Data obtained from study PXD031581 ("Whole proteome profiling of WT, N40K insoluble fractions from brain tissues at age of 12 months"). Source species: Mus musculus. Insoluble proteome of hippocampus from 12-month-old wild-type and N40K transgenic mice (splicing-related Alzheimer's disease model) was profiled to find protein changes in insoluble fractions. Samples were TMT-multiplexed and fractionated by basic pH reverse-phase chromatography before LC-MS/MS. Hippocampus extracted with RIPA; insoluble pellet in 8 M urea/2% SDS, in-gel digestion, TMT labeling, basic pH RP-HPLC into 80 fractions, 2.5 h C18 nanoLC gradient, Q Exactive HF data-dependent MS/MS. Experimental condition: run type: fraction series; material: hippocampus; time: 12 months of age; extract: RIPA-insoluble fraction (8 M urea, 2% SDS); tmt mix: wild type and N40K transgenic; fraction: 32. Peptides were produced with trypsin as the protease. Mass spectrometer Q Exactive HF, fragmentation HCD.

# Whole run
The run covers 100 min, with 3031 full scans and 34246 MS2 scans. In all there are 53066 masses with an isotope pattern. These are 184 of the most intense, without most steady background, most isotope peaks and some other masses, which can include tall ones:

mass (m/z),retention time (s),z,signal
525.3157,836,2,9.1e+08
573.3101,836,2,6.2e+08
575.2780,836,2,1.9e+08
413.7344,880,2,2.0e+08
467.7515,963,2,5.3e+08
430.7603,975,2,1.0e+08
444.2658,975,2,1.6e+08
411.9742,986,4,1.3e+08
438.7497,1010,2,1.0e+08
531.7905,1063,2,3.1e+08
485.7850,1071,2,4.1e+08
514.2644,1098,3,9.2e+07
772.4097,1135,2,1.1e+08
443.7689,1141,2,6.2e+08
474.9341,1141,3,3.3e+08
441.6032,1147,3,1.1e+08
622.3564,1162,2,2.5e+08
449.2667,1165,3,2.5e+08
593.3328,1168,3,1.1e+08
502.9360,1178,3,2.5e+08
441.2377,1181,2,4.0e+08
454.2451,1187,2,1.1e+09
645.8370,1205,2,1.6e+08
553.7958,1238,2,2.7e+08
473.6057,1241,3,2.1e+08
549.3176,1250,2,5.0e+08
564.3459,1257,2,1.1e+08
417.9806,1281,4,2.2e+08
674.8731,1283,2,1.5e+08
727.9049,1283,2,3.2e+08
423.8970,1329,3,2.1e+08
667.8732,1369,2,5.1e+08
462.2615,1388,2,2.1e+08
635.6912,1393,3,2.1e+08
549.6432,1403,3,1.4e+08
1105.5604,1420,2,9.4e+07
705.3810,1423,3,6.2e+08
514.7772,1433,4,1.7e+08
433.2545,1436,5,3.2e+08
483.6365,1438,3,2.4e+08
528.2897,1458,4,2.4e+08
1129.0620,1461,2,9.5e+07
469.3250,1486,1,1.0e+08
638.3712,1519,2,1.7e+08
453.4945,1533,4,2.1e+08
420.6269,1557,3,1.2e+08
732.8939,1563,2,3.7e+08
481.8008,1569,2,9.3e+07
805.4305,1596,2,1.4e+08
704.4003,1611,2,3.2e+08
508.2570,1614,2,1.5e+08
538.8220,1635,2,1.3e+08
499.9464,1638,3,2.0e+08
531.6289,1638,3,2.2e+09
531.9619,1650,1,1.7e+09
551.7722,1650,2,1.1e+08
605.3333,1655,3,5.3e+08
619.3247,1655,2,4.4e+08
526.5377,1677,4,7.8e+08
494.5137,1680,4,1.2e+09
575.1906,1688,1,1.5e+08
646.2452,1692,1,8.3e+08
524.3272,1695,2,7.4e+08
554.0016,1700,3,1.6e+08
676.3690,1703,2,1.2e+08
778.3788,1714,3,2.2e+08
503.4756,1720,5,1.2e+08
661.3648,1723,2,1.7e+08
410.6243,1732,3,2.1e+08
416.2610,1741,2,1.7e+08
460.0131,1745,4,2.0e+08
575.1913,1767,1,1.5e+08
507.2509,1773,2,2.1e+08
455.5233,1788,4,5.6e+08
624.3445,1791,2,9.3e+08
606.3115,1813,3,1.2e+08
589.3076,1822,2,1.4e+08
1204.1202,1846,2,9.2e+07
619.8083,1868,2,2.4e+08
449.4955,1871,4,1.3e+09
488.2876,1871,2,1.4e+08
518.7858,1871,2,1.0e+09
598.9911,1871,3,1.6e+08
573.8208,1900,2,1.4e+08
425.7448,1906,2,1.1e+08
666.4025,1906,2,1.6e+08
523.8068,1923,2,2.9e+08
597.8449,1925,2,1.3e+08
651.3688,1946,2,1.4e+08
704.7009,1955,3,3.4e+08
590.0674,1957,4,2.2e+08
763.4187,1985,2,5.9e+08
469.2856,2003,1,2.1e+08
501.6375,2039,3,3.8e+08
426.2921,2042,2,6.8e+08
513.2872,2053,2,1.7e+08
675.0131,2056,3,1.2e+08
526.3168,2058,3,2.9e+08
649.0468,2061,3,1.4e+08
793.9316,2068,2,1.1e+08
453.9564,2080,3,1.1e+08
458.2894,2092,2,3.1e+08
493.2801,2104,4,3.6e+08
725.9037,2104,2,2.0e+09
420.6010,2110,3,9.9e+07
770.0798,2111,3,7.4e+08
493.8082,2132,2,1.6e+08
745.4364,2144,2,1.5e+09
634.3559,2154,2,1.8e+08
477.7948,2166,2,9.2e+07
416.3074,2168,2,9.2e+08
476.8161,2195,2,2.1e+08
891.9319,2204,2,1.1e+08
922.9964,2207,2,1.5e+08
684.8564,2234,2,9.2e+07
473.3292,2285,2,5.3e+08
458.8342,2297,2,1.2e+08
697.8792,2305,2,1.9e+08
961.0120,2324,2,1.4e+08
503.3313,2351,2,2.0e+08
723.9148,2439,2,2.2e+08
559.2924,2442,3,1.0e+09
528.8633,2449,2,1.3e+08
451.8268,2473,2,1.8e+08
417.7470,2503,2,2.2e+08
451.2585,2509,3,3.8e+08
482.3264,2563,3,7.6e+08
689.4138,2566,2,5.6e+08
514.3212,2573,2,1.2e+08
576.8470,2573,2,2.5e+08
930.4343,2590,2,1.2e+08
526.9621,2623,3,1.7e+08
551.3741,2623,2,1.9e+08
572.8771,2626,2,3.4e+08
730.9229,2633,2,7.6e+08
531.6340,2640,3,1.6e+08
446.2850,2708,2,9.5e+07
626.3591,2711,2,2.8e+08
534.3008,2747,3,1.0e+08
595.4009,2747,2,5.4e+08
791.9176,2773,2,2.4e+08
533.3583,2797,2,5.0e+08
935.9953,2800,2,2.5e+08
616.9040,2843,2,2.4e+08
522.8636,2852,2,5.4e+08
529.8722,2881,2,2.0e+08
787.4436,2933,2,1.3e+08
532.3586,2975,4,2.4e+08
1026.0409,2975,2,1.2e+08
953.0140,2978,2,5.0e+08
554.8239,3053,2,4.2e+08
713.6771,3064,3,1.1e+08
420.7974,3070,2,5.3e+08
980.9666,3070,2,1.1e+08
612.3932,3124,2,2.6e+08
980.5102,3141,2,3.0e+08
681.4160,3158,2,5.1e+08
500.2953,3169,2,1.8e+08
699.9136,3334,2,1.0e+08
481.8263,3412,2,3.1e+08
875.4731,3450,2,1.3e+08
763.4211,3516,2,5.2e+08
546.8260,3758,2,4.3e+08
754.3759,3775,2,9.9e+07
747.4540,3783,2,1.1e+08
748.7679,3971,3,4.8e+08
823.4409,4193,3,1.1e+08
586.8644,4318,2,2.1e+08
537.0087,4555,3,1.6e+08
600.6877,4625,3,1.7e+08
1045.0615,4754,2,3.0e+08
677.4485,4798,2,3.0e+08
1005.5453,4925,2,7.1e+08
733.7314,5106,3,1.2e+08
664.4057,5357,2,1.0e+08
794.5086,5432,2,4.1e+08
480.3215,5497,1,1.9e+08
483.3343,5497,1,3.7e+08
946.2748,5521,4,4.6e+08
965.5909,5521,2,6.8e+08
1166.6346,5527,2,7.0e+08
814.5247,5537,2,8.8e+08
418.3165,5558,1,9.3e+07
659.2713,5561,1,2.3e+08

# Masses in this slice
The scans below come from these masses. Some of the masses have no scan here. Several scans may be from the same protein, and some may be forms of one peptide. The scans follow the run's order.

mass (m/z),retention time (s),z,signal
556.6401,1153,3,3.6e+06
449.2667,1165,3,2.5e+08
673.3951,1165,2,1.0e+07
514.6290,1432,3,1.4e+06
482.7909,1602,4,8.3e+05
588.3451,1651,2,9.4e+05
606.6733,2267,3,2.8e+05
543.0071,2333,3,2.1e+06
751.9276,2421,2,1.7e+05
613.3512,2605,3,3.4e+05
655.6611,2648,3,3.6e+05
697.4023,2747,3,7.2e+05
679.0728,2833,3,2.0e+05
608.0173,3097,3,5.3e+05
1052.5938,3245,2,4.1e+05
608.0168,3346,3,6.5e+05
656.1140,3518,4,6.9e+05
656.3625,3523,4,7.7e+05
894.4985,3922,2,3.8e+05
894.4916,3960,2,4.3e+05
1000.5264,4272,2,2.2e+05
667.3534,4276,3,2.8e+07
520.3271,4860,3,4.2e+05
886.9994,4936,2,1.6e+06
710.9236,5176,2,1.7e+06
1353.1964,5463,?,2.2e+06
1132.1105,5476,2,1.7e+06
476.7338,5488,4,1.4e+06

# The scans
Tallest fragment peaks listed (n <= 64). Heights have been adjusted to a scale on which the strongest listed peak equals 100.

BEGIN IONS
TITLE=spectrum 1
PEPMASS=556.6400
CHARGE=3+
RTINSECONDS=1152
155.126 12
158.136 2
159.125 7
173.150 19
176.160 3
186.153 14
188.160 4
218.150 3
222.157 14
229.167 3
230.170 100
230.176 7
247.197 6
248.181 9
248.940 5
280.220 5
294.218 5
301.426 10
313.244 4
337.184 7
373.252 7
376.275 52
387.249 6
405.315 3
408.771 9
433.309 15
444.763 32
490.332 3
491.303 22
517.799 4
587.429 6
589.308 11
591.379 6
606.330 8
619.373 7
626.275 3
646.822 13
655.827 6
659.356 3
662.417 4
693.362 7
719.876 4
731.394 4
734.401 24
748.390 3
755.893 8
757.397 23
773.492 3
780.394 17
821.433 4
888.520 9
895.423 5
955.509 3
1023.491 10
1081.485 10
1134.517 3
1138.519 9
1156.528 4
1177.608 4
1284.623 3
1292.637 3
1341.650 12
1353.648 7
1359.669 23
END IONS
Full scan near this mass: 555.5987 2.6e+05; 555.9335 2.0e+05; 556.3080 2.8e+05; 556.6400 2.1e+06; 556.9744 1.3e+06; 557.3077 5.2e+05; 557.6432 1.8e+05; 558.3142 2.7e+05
Proposed peptides:
* (tmt)-K(tmt)GEDSSDDK(tmt) [near certain, 99%]
Protein: Neurofilament medium polypeptide (Nefm, P08553)
Ion assignments: 230.170 = whole tag | 294.218 = b1^2+ | 376.275 = y1 | 387.249 = b3^2+ | 444.763 = b4^2+ | 491.303 = y2 | 587.429 = b1 | 589.308 = b7^2+ | 606.330 = y3 | 646.822 = b8^2+ | 693.362 = y4 | 773.492 = b3 | 780.394 = y5 | 888.520 = b4 | 895.423 = y6 | 1081.485 = y8 | 1177.608 = b7 | 1292.637 = b8

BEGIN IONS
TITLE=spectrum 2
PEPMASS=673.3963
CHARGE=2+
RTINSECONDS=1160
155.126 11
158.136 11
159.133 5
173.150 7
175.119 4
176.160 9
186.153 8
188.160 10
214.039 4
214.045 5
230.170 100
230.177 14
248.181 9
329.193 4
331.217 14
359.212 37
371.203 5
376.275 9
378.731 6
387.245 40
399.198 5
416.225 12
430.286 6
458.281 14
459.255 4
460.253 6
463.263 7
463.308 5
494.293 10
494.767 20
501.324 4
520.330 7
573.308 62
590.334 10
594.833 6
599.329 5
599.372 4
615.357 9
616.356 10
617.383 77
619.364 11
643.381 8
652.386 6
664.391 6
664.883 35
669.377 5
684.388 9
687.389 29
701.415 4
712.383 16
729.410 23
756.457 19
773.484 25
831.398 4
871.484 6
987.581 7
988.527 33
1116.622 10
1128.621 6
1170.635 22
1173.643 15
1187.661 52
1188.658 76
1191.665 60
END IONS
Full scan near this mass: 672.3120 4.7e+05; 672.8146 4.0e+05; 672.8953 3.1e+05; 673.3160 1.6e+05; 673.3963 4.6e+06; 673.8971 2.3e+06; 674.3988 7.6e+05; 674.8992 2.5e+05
Proposed peptides:
* (tmt)-EVDRPGSK(tmt) [near certain, 99%]
Protein: Large ribosomal subunit protein uL3 (Rpl3, P27659)
Ion assignments: 230.170 = whole tag | 331.217 = a1 | 359.212 = b1 | 371.203 = VDR internal | 376.275 = y1 | 378.731 = y5-17^2+ | 387.245 = y5^2+ | 430.286 = a2 | 458.281 = b2 | 463.308 = y2 | 494.293 = y7^2+ | 520.330 = y3 | 573.308 = b3 | 599.372 = y4-18 | 617.383 = y4 | 664.391 = precursor-18^2+ | 664.883 = precursor-17^2+ | 701.415 = a4 | 712.383 = b4-17 | 729.410 = b4 | 756.457 = y5-17 | 773.484 = y5 | 871.484 = y6-17 | 987.581 = y7

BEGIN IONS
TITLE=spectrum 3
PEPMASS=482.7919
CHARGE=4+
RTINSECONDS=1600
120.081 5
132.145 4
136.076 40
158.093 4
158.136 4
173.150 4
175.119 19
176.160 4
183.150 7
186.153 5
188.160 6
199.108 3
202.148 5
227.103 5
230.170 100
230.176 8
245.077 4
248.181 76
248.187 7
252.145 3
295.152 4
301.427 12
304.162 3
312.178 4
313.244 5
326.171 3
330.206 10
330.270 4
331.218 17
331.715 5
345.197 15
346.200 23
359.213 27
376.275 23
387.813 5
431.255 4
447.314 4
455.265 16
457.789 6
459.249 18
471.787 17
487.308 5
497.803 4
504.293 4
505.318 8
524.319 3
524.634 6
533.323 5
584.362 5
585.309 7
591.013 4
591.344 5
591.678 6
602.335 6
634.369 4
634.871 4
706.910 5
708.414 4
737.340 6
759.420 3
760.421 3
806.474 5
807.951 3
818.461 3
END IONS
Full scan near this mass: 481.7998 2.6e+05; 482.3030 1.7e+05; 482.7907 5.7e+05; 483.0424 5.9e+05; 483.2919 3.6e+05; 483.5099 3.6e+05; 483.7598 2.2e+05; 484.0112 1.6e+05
Proposed peptides:
* (tmt)-EPEK(tmt)PIDREK(tmt) [near certain, 99%]
Protein: Histone deacetylase complex subunit SAP18 (Sap18, O55128)
Ion assignments: 230.170 = whole tag | 359.213 = b1 | 376.275 = y1 | 471.787 = b4^2+ | 487.308 = y2-18 | 505.318 = y2 | 585.309 = b3 | 634.369 = b7^2+ | 634.871 = b7^2+ 13C | 759.420 = y4-17

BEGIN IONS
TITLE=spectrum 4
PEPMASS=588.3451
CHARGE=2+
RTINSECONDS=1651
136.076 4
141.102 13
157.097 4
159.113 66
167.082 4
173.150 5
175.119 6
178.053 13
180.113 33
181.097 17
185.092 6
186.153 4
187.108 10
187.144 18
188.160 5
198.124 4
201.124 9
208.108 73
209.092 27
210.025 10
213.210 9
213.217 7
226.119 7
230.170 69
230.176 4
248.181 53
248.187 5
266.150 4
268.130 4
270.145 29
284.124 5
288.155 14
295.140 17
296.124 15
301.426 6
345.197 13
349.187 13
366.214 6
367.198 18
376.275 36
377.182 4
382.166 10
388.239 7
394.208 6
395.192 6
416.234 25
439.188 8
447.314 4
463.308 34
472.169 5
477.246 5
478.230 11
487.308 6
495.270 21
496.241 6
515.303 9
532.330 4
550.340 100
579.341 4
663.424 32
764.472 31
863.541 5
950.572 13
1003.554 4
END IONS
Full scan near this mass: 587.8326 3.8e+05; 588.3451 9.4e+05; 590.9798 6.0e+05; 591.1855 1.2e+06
Proposed peptides:
* QPSVTISSK(tmt) [near certain, 99%]
Protein: Neurofilament medium polypeptide (Nefm, P08553)
Ion assignments: 157.097 = PS-28 internal | 159.113 = SV-28 internal | 167.082 = PS-18 internal | 185.092 = PS internal | 187.108 = SV internal | 198.124 = a2 | 201.124 = VT internal | 208.108 = b2-18 | 209.092 = b2-17 | 226.119 = b2 | 230.170 = whole tag | 270.145 = SVT-18 internal | 288.155 = SVT internal | 295.140 = b3-18 | 296.124 = b3-17 | 376.275 = y1 | 394.208 = b4-18 | 395.192 = b4-17 | 463.308 = y2 | 496.241 = b5-17 | 532.330 = y3-18 | 550.340 = y3 | 579.341 = precursor-18^2+ | 663.424 = y4 | 764.472 = y5 | 863.541 = y6 | 950.572 = y7

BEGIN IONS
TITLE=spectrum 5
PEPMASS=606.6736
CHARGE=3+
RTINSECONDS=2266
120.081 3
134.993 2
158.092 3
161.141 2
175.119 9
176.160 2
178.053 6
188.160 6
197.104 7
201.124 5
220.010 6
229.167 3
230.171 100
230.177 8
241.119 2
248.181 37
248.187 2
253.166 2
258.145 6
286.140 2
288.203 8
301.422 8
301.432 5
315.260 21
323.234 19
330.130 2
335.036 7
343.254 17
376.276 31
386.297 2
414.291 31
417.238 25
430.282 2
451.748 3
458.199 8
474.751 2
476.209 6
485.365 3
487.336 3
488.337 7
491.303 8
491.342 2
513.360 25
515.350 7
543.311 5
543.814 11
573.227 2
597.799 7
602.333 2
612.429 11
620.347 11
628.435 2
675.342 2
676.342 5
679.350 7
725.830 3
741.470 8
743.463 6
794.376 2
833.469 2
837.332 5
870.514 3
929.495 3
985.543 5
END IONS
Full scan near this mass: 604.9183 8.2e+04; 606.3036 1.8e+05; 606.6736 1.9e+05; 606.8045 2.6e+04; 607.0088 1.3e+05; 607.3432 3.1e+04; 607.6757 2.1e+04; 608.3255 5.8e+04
Proposed peptides:
* (tmt)-IAVVEEDGREDK(tmt) [near certain, 99%]
Protein: Liprin-alpha-2 (Ppfia2, Q8BSS9)
Ion assignments: 230.171 = whole tag | 315.260 = a1 | 343.254 = b1 | 376.276 = y1 | 386.297 = a2 | 414.291 = b2 | 417.238 = y5^2+ | 458.199 = EDGR internal | 474.751 = y6^2+ | 485.365 = a3 | 491.303 = y2 | 513.360 = b3 | 602.333 = y3-18 | 612.429 = b4 | 620.347 = y3 | 741.470 = b5 | 833.469 = y5 | 870.514 = b6 | 985.543 = b7

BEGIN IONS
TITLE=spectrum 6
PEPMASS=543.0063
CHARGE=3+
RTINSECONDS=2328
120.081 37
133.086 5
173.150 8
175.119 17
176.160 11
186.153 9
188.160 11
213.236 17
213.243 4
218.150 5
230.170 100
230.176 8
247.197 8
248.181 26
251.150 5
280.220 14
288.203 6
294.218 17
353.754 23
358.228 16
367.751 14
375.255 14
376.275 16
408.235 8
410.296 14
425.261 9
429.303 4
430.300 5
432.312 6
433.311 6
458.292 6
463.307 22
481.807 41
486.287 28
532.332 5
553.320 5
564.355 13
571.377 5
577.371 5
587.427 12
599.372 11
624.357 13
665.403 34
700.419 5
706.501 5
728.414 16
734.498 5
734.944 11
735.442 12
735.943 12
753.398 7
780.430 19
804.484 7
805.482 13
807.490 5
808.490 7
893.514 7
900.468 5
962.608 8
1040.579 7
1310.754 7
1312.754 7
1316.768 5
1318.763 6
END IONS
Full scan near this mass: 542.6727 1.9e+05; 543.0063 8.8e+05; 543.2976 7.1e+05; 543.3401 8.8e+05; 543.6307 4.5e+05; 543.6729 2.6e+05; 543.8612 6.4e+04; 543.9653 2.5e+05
Proposed peptides:
* (tmt)-K(tmt)FIDTTSK(tmt) [near certain, 99%]
Protein: Large ribosomal subunit protein uL3 (Rpl3, P27659) (or a close relative)
Ion assignments: 120.081 = imm. F | 230.170 = whole tag | 294.218 = b1^2+ | 367.751 = b2^2+ | 376.275 = y1 | 463.307 = y2 | 481.807 = b4^2+ | 532.332 = b5^2+ | 564.355 = y3 | 587.427 = b1 | 665.403 = y4 | 706.501 = a2 | 734.498 = b2 | 780.430 = y5 | 893.514 = y6 | 962.608 = b4 | 1040.579 = y7

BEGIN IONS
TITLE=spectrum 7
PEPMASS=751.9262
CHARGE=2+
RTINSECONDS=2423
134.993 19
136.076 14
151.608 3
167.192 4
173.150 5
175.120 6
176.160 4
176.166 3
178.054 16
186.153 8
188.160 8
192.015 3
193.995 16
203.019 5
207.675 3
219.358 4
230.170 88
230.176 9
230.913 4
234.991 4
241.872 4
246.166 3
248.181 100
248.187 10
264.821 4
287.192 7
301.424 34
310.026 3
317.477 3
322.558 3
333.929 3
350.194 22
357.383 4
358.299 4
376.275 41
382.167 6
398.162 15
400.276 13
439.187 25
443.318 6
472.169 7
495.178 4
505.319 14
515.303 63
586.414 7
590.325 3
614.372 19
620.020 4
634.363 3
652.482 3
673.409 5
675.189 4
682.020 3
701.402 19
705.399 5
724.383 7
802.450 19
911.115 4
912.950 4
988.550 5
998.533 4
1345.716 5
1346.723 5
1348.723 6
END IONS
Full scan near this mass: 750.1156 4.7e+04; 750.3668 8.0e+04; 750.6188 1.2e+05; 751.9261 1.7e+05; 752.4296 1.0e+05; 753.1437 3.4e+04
Proposed peptides:
* (tmt)-GLDVSPAEEK(tmt) [near certain, 99%]
Protein: Neurofilament medium polypeptide (Nefm, P08553)
Ion assignments: 230.170 = whole tag | 287.192 = b1 | 376.275 = y1 | 400.276 = b2 | 505.319 = y2 | 515.303 = b3 | 614.372 = b4 | 634.363 = y3 | 673.409 = a5 | 701.402 = b5 | 705.399 = y4 | 802.450 = y5 | 988.550 = y7 | 998.533 = b8

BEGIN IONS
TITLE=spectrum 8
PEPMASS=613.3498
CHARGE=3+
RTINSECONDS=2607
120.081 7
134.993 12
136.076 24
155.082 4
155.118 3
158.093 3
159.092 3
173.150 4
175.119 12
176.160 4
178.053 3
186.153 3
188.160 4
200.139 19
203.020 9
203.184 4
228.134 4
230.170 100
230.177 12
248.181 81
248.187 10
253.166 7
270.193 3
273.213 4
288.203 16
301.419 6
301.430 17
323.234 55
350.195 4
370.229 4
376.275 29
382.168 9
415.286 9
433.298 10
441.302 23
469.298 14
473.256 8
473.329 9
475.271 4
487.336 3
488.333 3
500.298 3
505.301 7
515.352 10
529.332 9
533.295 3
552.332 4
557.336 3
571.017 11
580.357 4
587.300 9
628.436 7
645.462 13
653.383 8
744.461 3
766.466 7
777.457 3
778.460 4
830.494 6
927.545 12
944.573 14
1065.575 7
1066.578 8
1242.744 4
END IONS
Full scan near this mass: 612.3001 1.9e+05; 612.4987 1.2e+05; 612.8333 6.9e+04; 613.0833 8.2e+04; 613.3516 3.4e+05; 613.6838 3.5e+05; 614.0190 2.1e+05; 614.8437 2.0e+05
Proposed peptides:
* (tmt)-M(ox)GVM(ox)TLPSDLRK(tmt) [very likely, 90%]
Protein: Liprin-alpha-2 (Ppfia2, Q8BSS9)
Ion assignments: 230.170 = whole tag | 323.234 = y3^2+ | 370.229 = b2-64 | 376.275 = y1 | 469.298 = b3-64 | 505.301 = a3 | 515.352 = y2-17 | 529.332 = y7^2+ | 533.295 = b3 | 628.436 = y3-17 | 645.462 = y3 | 830.494 = y5-17 | 927.545 = y6-17 | 944.573 = y6

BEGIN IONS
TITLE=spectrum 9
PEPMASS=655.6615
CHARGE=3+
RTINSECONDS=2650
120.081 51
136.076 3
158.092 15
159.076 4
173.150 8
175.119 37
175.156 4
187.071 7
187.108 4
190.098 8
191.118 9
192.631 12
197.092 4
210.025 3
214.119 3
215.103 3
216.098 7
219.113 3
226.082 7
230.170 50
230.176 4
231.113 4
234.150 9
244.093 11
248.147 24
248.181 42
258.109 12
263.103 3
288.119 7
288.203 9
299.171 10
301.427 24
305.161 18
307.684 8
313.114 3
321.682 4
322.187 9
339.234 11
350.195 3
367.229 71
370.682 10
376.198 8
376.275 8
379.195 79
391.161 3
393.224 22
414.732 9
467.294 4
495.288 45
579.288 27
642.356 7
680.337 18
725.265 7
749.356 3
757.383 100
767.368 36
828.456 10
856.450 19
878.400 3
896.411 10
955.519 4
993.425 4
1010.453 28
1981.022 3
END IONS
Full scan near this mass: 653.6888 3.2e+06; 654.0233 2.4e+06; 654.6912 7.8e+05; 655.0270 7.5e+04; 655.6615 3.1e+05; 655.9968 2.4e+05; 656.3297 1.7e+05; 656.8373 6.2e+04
Proposed peptides:
* (tmt)-HQFDVVNESTGEAFR [near certain, 99%]
Protein: GTPase-activating Rap/Ran-GAP domain-like protein 3 (Garnl3, Q3V0G7)
Ion assignments: 120.081 = imm. F | 158.092 = y1-17 | 159.076 = TG internal | 175.119 = y1 | 187.071 = GE internal | 187.108 = DV-28 internal | 191.118 = AF-28 internal | 214.119 = VN internal | 215.103 = DV internal | 216.098 = NE-28 internal | 219.113 = AF internal | 226.082 = NE-18 internal | 230.170 = whole tag | 244.093 = NE internal | 248.147 = b2^2+ | 258.109 = GEA internal | 263.103 = FD internal | 288.119 = TGE internal | 305.161 = y2-17 | 321.682 = b3^2+ | 322.187 = y2 | 339.234 = a1 | 367.229 = b1 | 370.682 = b4-17^2+ | 376.198 = y3-17 | 379.195 = b4^2+ | 391.161 = QFD internal | 393.224 = y3 | 467.294 = a2 | 495.288 = b2 | 579.288 = y5 | 642.356 = b3 | 680.337 = y6 | 749.356 = y7-18 | 757.383 = b4 | 767.368 = y7 | 828.456 = a5 | 856.450 = b5 | 878.400 = y8-18 | 896.411 = y8 | 955.519 = b6 | 993.425 = y9-17 | 1010.453 = y9

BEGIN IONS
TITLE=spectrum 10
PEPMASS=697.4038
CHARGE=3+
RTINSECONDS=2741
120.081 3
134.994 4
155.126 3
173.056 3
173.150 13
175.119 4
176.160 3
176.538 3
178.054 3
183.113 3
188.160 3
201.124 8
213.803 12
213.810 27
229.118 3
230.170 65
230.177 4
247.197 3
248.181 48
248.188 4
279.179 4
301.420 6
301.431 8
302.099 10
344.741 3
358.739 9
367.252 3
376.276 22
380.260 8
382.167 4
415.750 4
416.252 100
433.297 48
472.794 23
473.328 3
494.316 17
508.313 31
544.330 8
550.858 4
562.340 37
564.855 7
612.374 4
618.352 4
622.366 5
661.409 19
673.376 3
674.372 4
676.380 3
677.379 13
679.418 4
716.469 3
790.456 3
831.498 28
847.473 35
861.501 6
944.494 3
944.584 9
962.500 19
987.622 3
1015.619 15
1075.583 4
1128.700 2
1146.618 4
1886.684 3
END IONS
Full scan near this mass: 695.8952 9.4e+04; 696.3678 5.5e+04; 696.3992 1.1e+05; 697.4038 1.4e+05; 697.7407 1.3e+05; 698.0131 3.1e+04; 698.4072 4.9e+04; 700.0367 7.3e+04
Proposed peptides:
* (tmt)-K(tmt)EDIAIN(deam)GEVEGK(tmt) [near certain, 99%]
Protein: Neurofilament medium polypeptide (Nefm, P08553)
Ion assignments: 173.056 = N(deam)G internal | 201.124 = DI-28 internal | 229.118 = DI internal | 230.170 = whole tag | 302.099 = N(deam)GE internal | 358.739 = b2^2+ | 376.276 = y1 | 416.252 = b3^2+ | 433.297 = y2 | 472.794 = b4^2+ | 508.313 = b5^2+ | 544.330 = y3-18 | 562.340 = y3 | 564.855 = b6^2+ | 622.366 = b7^2+ | 661.409 = y4 | 716.469 = b2 | 790.456 = y5 | 831.498 = b3 | 847.473 = y6 | 944.494 = y7-18 | 944.584 = b4 | 962.500 = y7 | 987.622 = a5 | 1015.619 = b5 | 1075.583 = y8 | 1128.700 = b6 | 1146.618 = y9

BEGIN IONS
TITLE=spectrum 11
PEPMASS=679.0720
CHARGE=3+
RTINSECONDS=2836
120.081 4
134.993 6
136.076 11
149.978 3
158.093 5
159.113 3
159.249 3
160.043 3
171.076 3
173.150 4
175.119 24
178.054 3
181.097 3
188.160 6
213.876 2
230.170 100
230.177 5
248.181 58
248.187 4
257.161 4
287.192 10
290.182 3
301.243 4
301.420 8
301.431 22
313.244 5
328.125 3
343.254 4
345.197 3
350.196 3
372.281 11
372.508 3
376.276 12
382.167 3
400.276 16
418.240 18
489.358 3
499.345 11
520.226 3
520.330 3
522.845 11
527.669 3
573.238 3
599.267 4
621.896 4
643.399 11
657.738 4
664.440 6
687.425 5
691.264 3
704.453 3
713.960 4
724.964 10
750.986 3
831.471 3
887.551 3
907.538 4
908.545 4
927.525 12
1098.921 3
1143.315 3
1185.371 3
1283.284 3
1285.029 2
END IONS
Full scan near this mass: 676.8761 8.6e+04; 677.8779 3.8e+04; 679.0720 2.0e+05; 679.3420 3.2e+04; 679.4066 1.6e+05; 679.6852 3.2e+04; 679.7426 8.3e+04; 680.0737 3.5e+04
Proposed peptides:
* (tmt)-GLVTSK(tmt)PTLATM(ox)SVR [near certain, 99%]
Protein: Nischarin (Nisch, Q80TM9)
Ion assignments: 158.093 = y1-17 | 175.119 = y1 | 230.170 = whole tag | 257.161 = y2-17 | 287.192 = b1 | 372.281 = a2 | 400.276 = b2 | 499.345 = b3 | 522.845 = b6^2+ | 621.896 = b8^2+ | 643.399 = TSK(tmt)P internal | 657.738 = precursor-64^3+ | 687.425 = b5 | 713.960 = b10^2+ | 927.525 = y9-64

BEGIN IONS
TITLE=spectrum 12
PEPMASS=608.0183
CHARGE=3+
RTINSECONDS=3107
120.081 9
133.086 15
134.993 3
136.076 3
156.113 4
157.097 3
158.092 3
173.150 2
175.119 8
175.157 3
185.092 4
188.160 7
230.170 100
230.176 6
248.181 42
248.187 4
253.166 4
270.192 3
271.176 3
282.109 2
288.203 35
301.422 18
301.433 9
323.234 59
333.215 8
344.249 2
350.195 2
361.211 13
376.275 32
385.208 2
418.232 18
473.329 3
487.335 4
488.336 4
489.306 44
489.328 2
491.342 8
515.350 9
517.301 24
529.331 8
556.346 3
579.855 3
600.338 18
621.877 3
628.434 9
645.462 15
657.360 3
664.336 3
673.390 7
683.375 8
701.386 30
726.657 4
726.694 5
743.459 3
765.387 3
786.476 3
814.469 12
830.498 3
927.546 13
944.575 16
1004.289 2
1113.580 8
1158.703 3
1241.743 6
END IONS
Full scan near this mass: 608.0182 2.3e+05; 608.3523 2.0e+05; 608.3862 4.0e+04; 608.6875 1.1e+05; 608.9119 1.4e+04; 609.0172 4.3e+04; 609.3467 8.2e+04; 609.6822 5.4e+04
Compared with scan 8, the neutral mass is about 15.99 Da lighter. The peaks in common include that scan's y1, y3, y3^2+, y6 and y7^2+. Shifted by that mass: that scan's b3 to 517.301.
Proposed peptides:
* (tmt)-MGVM(ox)TLPSDLRK(tmt) [near certain, 99%]
Protein: Liprin-alpha-2 (Ppfia2, Q8BSS9)
Ion assignments: 230.170 = whole tag | 323.234 = y3^2+ | 333.215 = a1 | 361.211 = b1 | 376.275 = y1 | 418.232 = b2 | 489.306 = a3 | 515.350 = y2-17 | 517.301 = b3 | 529.331 = y7^2+ | 579.855 = y8^2+ | 600.338 = b4-64 | 628.434 = y3-17 | 645.462 = y3 | 664.336 = b4 | 701.386 = b5-64 | 743.459 = y4-17 | 765.387 = b5 | 814.469 = b6-64 | 830.498 = y5-17 | 927.546 = y6-17 | 944.575 = y6 | 1113.580 = b9-64 | 1158.703 = y8 | 1241.743 = y9-64

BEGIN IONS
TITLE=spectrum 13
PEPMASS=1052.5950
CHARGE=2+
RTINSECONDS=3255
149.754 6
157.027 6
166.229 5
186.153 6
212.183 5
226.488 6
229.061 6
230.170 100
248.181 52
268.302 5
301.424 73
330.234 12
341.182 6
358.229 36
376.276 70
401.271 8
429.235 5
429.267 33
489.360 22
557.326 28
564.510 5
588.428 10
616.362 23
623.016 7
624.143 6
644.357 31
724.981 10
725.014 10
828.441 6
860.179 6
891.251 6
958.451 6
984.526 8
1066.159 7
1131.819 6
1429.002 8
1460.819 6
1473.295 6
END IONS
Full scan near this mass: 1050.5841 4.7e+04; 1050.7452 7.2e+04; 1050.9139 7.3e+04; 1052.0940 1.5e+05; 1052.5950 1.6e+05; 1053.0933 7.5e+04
Proposed peptides:
* (tmt)-QAQSPSGVSSEVEVLK(tmt) picked at isotope +1 [near certain, 99%]
Protein: Liprin-alpha-2 (Ppfia2, Q8BSS9)
Ion assignments: 230.170 = whole tag | 330.234 = a1 | 341.182 = PSGV internal | 358.229 = b1 | 376.276 = y1 | 401.271 = a2 | 429.267 = b2 | 489.360 = y2 | 557.326 = b3 | 588.428 = y3 | 616.362 = a4 | 644.357 = b4 | 828.441 = b6 | 984.526 = b8

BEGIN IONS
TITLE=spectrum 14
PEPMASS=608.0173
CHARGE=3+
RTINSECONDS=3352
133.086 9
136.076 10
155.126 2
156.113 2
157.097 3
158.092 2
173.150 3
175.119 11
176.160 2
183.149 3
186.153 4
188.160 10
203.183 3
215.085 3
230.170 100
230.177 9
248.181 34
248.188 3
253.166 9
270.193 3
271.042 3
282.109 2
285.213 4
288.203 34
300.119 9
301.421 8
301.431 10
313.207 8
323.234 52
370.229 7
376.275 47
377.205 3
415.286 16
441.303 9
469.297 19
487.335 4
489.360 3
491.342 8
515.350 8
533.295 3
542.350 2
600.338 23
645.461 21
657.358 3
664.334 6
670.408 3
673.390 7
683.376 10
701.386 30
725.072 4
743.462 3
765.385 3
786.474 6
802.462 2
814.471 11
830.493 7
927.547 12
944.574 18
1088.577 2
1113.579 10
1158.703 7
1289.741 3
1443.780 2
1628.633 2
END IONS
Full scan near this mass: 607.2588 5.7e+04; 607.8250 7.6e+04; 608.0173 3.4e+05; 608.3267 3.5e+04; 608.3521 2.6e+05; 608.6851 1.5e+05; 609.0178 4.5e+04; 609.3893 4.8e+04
The same precursor as scan 12, but 4 min later. A modification may sit on another residue here, which would move the fragments between the two sites. Recurring here: that scan's b4, b5, y1, y3, y3^2+, y6 and y8.
Proposed peptides:
* (tmt)-M(ox)GVMTLPSDLRK(tmt) [near certain, 99%]
Protein: Liprin-alpha-2 (Ppfia2, Q8BSS9)
Ion assignments: 230.170 = whole tag | 282.109 = PSD-18 internal | 300.119 = PSD internal | 323.234 = y3^2+ | 370.229 = b2-64 | 376.275 = y1 | 377.205 = b1 | 469.297 = b3-64 | 515.350 = y2-17 | 533.295 = b3 | 600.338 = b4-64 | 645.461 = y3 | 664.334 = b4 | 701.386 = b5-64 | 743.462 = y4-17 | 765.385 = b5 | 814.471 = b6-64 | 830.493 = y5-17 | 927.547 = y6-17 | 944.574 = y6 | 1113.579 = b9-64 | 1158.703 = y8 | 1289.741 = y9

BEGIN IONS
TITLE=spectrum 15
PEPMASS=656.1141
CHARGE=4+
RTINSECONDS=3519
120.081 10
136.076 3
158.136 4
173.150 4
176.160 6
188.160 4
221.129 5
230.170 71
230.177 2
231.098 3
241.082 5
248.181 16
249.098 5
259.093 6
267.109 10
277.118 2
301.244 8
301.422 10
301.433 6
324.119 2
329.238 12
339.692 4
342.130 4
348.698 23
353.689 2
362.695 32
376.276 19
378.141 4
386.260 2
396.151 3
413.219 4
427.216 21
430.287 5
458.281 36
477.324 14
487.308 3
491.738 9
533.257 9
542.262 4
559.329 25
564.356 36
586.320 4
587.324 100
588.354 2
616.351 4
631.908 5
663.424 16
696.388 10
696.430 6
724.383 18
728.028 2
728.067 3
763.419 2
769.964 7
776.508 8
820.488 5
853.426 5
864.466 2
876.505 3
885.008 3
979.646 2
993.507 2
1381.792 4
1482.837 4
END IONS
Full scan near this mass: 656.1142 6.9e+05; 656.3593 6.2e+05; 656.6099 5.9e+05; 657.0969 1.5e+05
Proposed peptides:
* (tmt)-VEEHEETFEEK(tmt)LVSTK(tmt) [near certain, 99%]
Protein: Neurofilament medium polypeptide (Nefm, P08553)
Ion assignments: 120.081 = imm. F | 230.170 = whole tag | 231.098 = ET internal | 241.082 = EE-18 internal | 249.098 = EH-18 internal | 259.093 = EE internal | 267.109 = EH internal | 277.118 = FE internal | 301.244 = a1 | 329.238 = b1 | 353.689 = b4-18^2+ | 362.695 = b4^2+ | 376.276 = y1 | 378.141 = EEH-18 internal | 396.151 = EEH internal | 427.216 = b5^2+ | 430.287 = a2 | 458.281 = b2 | 477.324 = y2 | 487.308 = EK(tmt) internal | 491.738 = b6^2+ | 533.257 = b7-18^2+ | 542.262 = b7^2+ | 559.329 = a3 | 564.356 = y3 | 587.324 = b3 | 616.351 = EEK(tmt) internal | 631.908 = y7^2+ | 663.424 = y4 | 696.388 = a4 | 696.430 = y8^2+ | 724.383 = b4 | 763.419 = FEEK(tmt) internal | 769.964 = y9^2+ | 776.508 = y5 | 820.488 = y10^2+ | 853.426 = b5 | 885.008 = y11^2+

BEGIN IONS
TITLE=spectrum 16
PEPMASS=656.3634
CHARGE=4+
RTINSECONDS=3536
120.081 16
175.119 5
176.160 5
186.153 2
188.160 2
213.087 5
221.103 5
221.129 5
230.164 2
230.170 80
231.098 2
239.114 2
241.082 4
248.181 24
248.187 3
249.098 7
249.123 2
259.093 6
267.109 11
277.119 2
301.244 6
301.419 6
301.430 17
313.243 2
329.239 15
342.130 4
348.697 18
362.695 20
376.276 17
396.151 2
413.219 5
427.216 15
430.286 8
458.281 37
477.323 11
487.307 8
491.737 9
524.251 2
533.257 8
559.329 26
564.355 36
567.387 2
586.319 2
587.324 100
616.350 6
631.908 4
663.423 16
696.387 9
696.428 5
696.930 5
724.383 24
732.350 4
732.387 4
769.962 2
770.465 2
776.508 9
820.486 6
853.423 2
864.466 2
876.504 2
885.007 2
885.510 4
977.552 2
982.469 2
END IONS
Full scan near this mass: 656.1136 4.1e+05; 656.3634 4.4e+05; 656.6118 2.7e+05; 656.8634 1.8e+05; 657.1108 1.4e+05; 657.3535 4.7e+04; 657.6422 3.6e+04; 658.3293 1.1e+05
Proposed peptides:
* (tmt)-VEEHEETFEEK(tmt)LVSTK(tmt) picked at isotope +1 [near certain, 99%]
Protein: Neurofilament medium polypeptide (Nefm, P08553)
Ion assignments: 120.081 = imm. F | 213.087 = ET-18 internal | 221.129 = TF-28 internal | 230.170 = whole tag | 231.098 = ET internal | 239.114 = EH-28 internal | 241.082 = EE-18 internal | 249.098 = EH-18 internal | 249.123 = TF internal | 259.093 = EE internal | 267.109 = EH internal | 277.119 = FE internal | 301.244 = a1 | 329.239 = b1 | 362.695 = b4^2+ | 376.276 = y1 | 396.151 = EEH internal | 427.216 = b5^2+ | 430.286 = a2 | 458.281 = b2 | 477.323 = y2 | 487.307 = EK(tmt) internal | 491.737 = b6^2+ | 533.257 = b7-18^2+ | 559.329 = a3 | 564.355 = y3 | 567.387 = y6^2+ | 587.324 = b3 | 616.350 = EEK(tmt) internal | 631.908 = y7^2+ | 663.423 = y4 | 696.387 = a4 | 696.428 = y8^2+ | 696.930 = y8^2+ 13C | 724.383 = b4 | 769.962 = y9^2+ | 770.465 = y9^2+ 13C | 776.508 = y5 | 820.486 = y10^2+ | 853.423 = b5 | 885.007 = y11^2+ | 885.510 = y11^2+ 13C | 982.469 = b6

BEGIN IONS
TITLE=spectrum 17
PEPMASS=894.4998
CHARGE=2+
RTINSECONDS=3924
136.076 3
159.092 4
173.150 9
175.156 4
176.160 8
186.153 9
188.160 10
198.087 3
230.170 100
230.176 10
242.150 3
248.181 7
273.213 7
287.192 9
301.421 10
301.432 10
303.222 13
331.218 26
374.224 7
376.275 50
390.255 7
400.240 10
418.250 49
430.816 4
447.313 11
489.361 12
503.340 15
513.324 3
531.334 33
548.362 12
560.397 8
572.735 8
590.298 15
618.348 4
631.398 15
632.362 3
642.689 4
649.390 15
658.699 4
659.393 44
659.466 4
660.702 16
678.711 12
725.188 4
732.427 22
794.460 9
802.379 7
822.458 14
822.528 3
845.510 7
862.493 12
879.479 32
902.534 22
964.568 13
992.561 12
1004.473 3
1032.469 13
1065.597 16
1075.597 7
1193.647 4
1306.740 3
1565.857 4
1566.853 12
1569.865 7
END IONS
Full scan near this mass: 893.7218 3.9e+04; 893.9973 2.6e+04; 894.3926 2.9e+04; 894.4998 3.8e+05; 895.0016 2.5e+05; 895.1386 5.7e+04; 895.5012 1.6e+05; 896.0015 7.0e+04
Proposed peptides:
* (tmt)-TSLQYGIM(ox)C(cam)LK(tmt) [near certain, 99%]
Protein: Liprin-alpha-2 (Ppfia2, Q8BSS9)
Ion assignments: 136.076 = imm. Y | 230.170 = whole tag | 242.150 = LQ internal | 303.222 = a1 | 331.218 = b1 | 376.275 = y1 | 390.255 = a2 | 400.240 = b2-18 | 418.250 = b2 | 489.361 = y2 | 503.340 = a3 | 513.324 = b3-18 | 531.334 = b3 | 631.398 = a4 | 632.362 = y3-17 | 649.390 = y3 | 659.393 = b4 | 732.427 = y4-64 | 794.460 = a5 | 822.458 = b5 | 845.510 = y5-64 | 862.493 = precursor-64^2+ | 879.479 = b6 | 902.534 = y6-64 | 964.568 = a7 | 992.561 = b7 | 1065.597 = y7-64 | 1075.597 = b8-64 | 1193.647 = y8-64 | 1306.740 = y9-64

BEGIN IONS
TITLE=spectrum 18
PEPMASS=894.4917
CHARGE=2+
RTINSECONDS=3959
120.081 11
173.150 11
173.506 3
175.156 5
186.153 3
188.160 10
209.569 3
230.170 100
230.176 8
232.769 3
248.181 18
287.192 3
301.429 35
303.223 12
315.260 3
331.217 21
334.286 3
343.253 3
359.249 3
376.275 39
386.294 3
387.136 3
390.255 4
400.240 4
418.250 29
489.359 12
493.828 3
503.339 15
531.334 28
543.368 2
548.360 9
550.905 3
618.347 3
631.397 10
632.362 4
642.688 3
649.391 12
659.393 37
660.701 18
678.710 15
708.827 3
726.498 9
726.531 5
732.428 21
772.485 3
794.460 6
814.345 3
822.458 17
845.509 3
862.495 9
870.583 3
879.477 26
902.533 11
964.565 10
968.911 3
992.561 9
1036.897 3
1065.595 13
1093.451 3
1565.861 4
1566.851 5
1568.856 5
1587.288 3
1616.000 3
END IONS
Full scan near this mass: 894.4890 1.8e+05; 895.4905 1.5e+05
Same precursor as scan 17. Shared peaks include scan 17's b3, b4, b5, b6, b7, y1, y2 and y3.
Proposed peptides:
* (tmt)-TSLQYGIM(ox)C(cam)LK(tmt) [near certain, 99%]
Protein: Liprin-alpha-2 (Ppfia2, Q8BSS9)
Ion assignments: 230.170 = whole tag | 303.223 = a1 | 331.217 = b1 | 359.249 = y1-17 | 376.275 = y1 | 390.255 = a2 | 400.240 = b2-18 | 418.250 = b2 | 489.359 = y2 | 503.339 = a3 | 531.334 = b3 | 631.397 = a4 | 632.362 = y3-17 | 649.391 = y3 | 659.393 = b4 | 732.428 = y4-64 | 794.460 = a5 | 822.458 = b5 | 845.509 = y5-64 | 862.495 = precursor-64^2+ | 879.477 = b6 | 902.533 = y6-64 | 964.565 = a7 | 992.561 = b7 | 1065.595 = y7-64

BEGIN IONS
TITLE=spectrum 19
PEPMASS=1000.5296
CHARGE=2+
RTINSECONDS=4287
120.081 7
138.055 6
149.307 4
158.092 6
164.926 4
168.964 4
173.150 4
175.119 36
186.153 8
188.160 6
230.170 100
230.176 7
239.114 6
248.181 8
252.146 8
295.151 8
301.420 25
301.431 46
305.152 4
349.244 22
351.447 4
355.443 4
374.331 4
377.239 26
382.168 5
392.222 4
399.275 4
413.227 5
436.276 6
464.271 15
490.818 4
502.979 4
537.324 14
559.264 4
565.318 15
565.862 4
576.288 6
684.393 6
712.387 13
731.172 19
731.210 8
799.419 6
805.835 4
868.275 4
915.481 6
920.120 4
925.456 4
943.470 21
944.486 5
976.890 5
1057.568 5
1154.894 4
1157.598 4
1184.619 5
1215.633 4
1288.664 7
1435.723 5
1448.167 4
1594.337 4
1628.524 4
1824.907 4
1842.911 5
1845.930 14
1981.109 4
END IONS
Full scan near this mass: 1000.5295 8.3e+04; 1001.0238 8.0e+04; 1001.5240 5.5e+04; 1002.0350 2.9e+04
Proposed peptides:
* (tmt)-FSTFSGSITGPLYTHR [near certain, 99%]
Protein: Neurofilament medium polypeptide (Nefm, P08553)
Ion assignments: 120.081 = imm. F | 158.092 = y1-17 | 175.119 = y1 | 230.170 = whole tag | 295.151 = y2-17 | 349.244 = a1 | 377.239 = b1 | 413.227 = y3 | 436.276 = a2 | 464.271 = b2 | 537.324 = a3 | 559.264 = y4-17 | 565.318 = b3 | 576.288 = y4 | 684.393 = a4 | 712.387 = b4 | 799.419 = b5 | 915.481 = a7 | 925.456 = b7-18 | 943.470 = b7 | 944.486 = y8 | 1057.568 = y9 | 1157.598 = b9 | 1288.664 = y12 | 1435.723 = y13

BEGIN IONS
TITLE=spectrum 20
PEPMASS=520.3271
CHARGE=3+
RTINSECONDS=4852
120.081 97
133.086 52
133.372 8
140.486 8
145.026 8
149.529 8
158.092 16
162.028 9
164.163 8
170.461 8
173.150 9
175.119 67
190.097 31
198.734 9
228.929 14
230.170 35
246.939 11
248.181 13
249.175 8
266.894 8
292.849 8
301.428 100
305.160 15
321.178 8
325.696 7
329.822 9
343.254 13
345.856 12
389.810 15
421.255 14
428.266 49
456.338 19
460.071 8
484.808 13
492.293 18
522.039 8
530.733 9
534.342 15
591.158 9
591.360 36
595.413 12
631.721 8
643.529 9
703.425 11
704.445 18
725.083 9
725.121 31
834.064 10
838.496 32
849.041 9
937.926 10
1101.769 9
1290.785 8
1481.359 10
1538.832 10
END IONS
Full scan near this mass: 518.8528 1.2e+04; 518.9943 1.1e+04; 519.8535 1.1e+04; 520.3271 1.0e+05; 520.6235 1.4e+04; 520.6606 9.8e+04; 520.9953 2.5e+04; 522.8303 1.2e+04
Proposed peptides:
* (tmt)-LLRQDIVAVFR [near certain, 99%]
Protein: Large ribosomal subunit protein uL10m (Mrpl10, Q3TBW2)
Ion assignments: 120.081 = imm. F | 158.092 = y1-17 | 175.119 = y1 | 230.170 = whole tag | 305.160 = y2-17 | 343.254 = b1 | 421.255 = y3 | 428.266 = b5^2+ | 456.338 = b2 | 484.808 = b6^2+ | 492.293 = y4 | 534.342 = b7^2+ | 591.360 = y5 | 595.413 = b3-17 | 704.445 = y6 | 838.496 = b5-17

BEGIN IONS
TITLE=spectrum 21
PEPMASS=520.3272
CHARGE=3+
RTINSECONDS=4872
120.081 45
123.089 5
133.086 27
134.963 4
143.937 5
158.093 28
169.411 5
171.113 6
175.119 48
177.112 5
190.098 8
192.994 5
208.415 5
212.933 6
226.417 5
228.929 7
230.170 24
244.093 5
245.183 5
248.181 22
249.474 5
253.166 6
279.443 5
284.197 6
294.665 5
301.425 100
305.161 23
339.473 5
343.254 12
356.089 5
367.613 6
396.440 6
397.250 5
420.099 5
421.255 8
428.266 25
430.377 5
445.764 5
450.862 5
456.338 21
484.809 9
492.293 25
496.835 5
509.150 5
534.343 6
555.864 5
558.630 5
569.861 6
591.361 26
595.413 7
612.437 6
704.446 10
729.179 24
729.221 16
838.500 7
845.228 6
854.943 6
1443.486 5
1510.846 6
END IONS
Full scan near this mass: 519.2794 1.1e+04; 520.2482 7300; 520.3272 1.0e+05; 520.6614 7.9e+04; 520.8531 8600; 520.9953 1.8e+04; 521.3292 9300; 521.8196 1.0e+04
Same precursor as scan 20 and at about the same time. Recurring here: scan 20's b5^2+, b6^2+, b7^2+, y1, y3, y4, y5 and y6.
Proposed peptides:
* (tmt)-LLRQDIVAVFR [near certain, 99%]
Protein: Large ribosomal subunit protein uL10m (Mrpl10, Q3TBW2)
Ion assignments: 120.081 = imm. F | 158.093 = y1-17 | 171.113 = VA internal | 175.119 = y1 | 230.170 = whole tag | 244.093 = QD internal | 284.197 = IVA internal | 305.161 = y2-17 | 343.254 = b1 | 421.255 = y3 | 428.266 = b5^2+ | 456.338 = b2 | 484.809 = b6^2+ | 492.293 = y4 | 534.343 = b7^2+ | 569.861 = b8^2+ | 591.361 = y5 | 595.413 = b3-17 | 612.437 = b3 | 704.446 = y6 | 838.500 = b5-17

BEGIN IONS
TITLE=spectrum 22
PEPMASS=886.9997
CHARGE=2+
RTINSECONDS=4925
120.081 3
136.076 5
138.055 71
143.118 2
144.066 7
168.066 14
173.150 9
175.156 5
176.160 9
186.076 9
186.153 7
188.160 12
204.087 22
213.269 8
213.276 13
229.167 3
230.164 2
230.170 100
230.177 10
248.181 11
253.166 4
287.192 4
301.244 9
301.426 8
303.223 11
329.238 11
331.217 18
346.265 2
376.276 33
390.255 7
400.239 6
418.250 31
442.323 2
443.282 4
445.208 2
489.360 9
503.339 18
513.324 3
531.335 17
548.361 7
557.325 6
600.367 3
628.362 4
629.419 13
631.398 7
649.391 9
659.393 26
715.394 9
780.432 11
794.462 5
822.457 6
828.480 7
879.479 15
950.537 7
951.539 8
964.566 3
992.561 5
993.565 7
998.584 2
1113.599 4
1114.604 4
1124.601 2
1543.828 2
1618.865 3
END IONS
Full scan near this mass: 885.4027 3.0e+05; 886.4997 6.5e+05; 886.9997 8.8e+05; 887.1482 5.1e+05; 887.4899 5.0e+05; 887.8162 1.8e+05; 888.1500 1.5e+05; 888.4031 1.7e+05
Proposed peptides:
* (tmt)-TSLQYGIMC(cam)LK(tmt) picked at isotope +1 [near certain, 99%]
Protein: Liprin-alpha-2 (Ppfia2, Q8BSS9)
Ion assignments: 136.076 = imm. Y | 230.170 = whole tag | 303.223 = a1 | 331.217 = b1 | 376.276 = y1 | 390.255 = a2 | 400.239 = b2-18 | 418.250 = b2 | 489.360 = y2 | 503.339 = a3 | 513.324 = b3-18 | 531.335 = b3 | 631.398 = a4 | 649.391 = y3 | 659.393 = b4 | 780.432 = y4 | 794.462 = a5 | 822.457 = b5 | 879.479 = b6 | 950.537 = y6 | 951.539 = y6 13C | 964.566 = a7 | 992.561 = b7 | 993.565 = b7 13C | 1113.599 = y7 | 1114.604 = y7 13C

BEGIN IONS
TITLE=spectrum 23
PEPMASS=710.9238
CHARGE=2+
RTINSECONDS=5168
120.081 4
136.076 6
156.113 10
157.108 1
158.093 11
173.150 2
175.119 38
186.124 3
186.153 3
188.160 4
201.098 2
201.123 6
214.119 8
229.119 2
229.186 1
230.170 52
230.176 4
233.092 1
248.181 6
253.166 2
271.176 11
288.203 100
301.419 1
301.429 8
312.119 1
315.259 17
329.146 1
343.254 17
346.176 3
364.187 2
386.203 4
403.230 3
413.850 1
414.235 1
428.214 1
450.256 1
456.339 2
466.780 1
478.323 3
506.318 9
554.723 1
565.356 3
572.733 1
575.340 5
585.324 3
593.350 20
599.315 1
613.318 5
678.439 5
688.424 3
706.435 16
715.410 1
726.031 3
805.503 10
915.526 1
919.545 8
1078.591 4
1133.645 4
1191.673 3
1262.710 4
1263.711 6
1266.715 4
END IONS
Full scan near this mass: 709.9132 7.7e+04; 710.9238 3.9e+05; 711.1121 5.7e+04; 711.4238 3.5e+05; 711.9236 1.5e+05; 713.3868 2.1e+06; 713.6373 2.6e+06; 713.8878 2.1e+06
Proposed peptides:
* (tmt)-LYSLVNVDLR [near certain, 99%]
Protein: Nischarin (Nisch, Q80TM9)
Ion assignments: 136.076 = imm. Y | 157.108 = y1-18 | 158.093 = y1-17 | 175.119 = y1 | 186.124 = VN-28 internal | 201.123 = SL internal | 214.119 = VN internal | 229.119 = DL internal | 230.170 = whole tag | 271.176 = y2-17 | 288.203 = y2 | 315.259 = a1 | 329.146 = NVD internal | 343.254 = b1 | 346.176 = YSL-18 internal | 364.187 = YSL internal | 386.203 = y3-17 | 403.230 = y3 | 414.235 = SLVN internal | 428.214 = VNVD internal | 478.323 = a2 | 506.318 = b2 | 565.356 = a3 | 575.340 = b3-18 | 593.350 = b3 | 599.315 = y5-17 | 678.439 = a4 | 688.424 = b4-18 | 706.435 = b4 | 715.410 = y6 | 805.503 = b5 | 915.526 = y8 | 919.545 = b6 | 1078.591 = y9 | 1133.645 = b8

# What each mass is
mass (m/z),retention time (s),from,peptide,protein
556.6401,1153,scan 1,(tmt)-K(tmt)GEDSSDDK(tmt),Nefm
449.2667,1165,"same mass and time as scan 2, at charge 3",(tmt)-EVDRPGSK(tmt),Rpl3
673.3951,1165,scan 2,(tmt)-EVDRPGSK(tmt),Rpl3
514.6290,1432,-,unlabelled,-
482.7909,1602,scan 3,(tmt)-EPEK(tmt)PIDREK(tmt),Sap18
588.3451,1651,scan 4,QPSVTISSK(tmt),Nefm
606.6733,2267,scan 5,(tmt)-IAVVEEDGREDK(tmt),Ppfia2
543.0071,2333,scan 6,(tmt)-K(tmt)FIDTTSK(tmt),Rpl3 (or a close relative)
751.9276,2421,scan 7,(tmt)-GLDVSPAEEK(tmt),Nefm
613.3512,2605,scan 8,(tmt)-M(ox)GVM(ox)TLPSDLRK(tmt),Ppfia2
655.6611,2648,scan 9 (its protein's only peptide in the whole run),(tmt)-HQFDVVNESTGEAFR,Garnl3 (rests on one peptide)
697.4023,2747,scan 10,(tmt)-K(tmt)EDIAIN(deam)GEVEGK(tmt),Nefm
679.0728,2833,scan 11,(tmt)-GLVTSK(tmt)PTLATM(ox)SVR,Nisch
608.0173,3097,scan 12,(tmt)-MGVM(ox)TLPSDLRK(tmt),Ppfia2
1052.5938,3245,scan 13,(tmt)-QAQSPSGVSSEVEVLK(tmt) picked at isotope +1,Ppfia2
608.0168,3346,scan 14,(tmt)-M(ox)GVMTLPSDLRK(tmt),Ppfia2
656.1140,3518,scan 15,(tmt)-VEEHEETFEEK(tmt)LVSTK(tmt),Nefm
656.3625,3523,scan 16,(tmt)-VEEHEETFEEK(tmt)LVSTK(tmt) picked at isotope +1,Nefm
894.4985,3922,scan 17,(tmt)-TSLQYGIM(ox)C(cam)LK(tmt),Ppfia2
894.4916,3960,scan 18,(tmt)-TSLQYGIM(ox)C(cam)LK(tmt),Ppfia2
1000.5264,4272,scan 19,(tmt)-FSTFSGSITGPLYTHR,Nefm
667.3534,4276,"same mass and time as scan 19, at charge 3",(tmt)-FSTFSGSITGPLYTHR,Nefm
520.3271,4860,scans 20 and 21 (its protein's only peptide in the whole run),(tmt)-LLRQDIVAVFR,Mrpl10 (rests on one peptide)
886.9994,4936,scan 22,(tmt)-TSLQYGIMC(cam)LK(tmt) picked at isotope +1,Ppfia2
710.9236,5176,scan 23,(tmt)-LYSLVNVDLR,Nisch
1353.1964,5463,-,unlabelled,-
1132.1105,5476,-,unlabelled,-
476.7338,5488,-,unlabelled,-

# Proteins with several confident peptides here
- Scans 1, 4, 7, 10, 15, 16 and 19: 6 peptides of Neurofilament medium polypeptide (Nefm, P08553). These scans cover residues 410-434, 729-741, 765-783 and 815-830 of its 848 residues.
- Scans 2 and 6: 2 peptides of Large ribosomal subunit protein uL3 (Rpl3, P27659). These scans cover residues 59-66 and 366-373 of its 403 residues. 1 of the peptides could also come from a close relative.
- Scans 5, 8, 12, 13, 14, 17, 18 and 22: 4 peptides of Liprin-alpha-2 (Ppfia2, Q8BSS9). These scans cover residues 160-175, 739-750, 755-766 and 1072-1082 of its 1257 residues.
- Scans 11 and 23: 2 peptides of Nischarin (Nisch, Q80TM9). These scans cover residues 235-249 and 378-387 of its 1593 residues.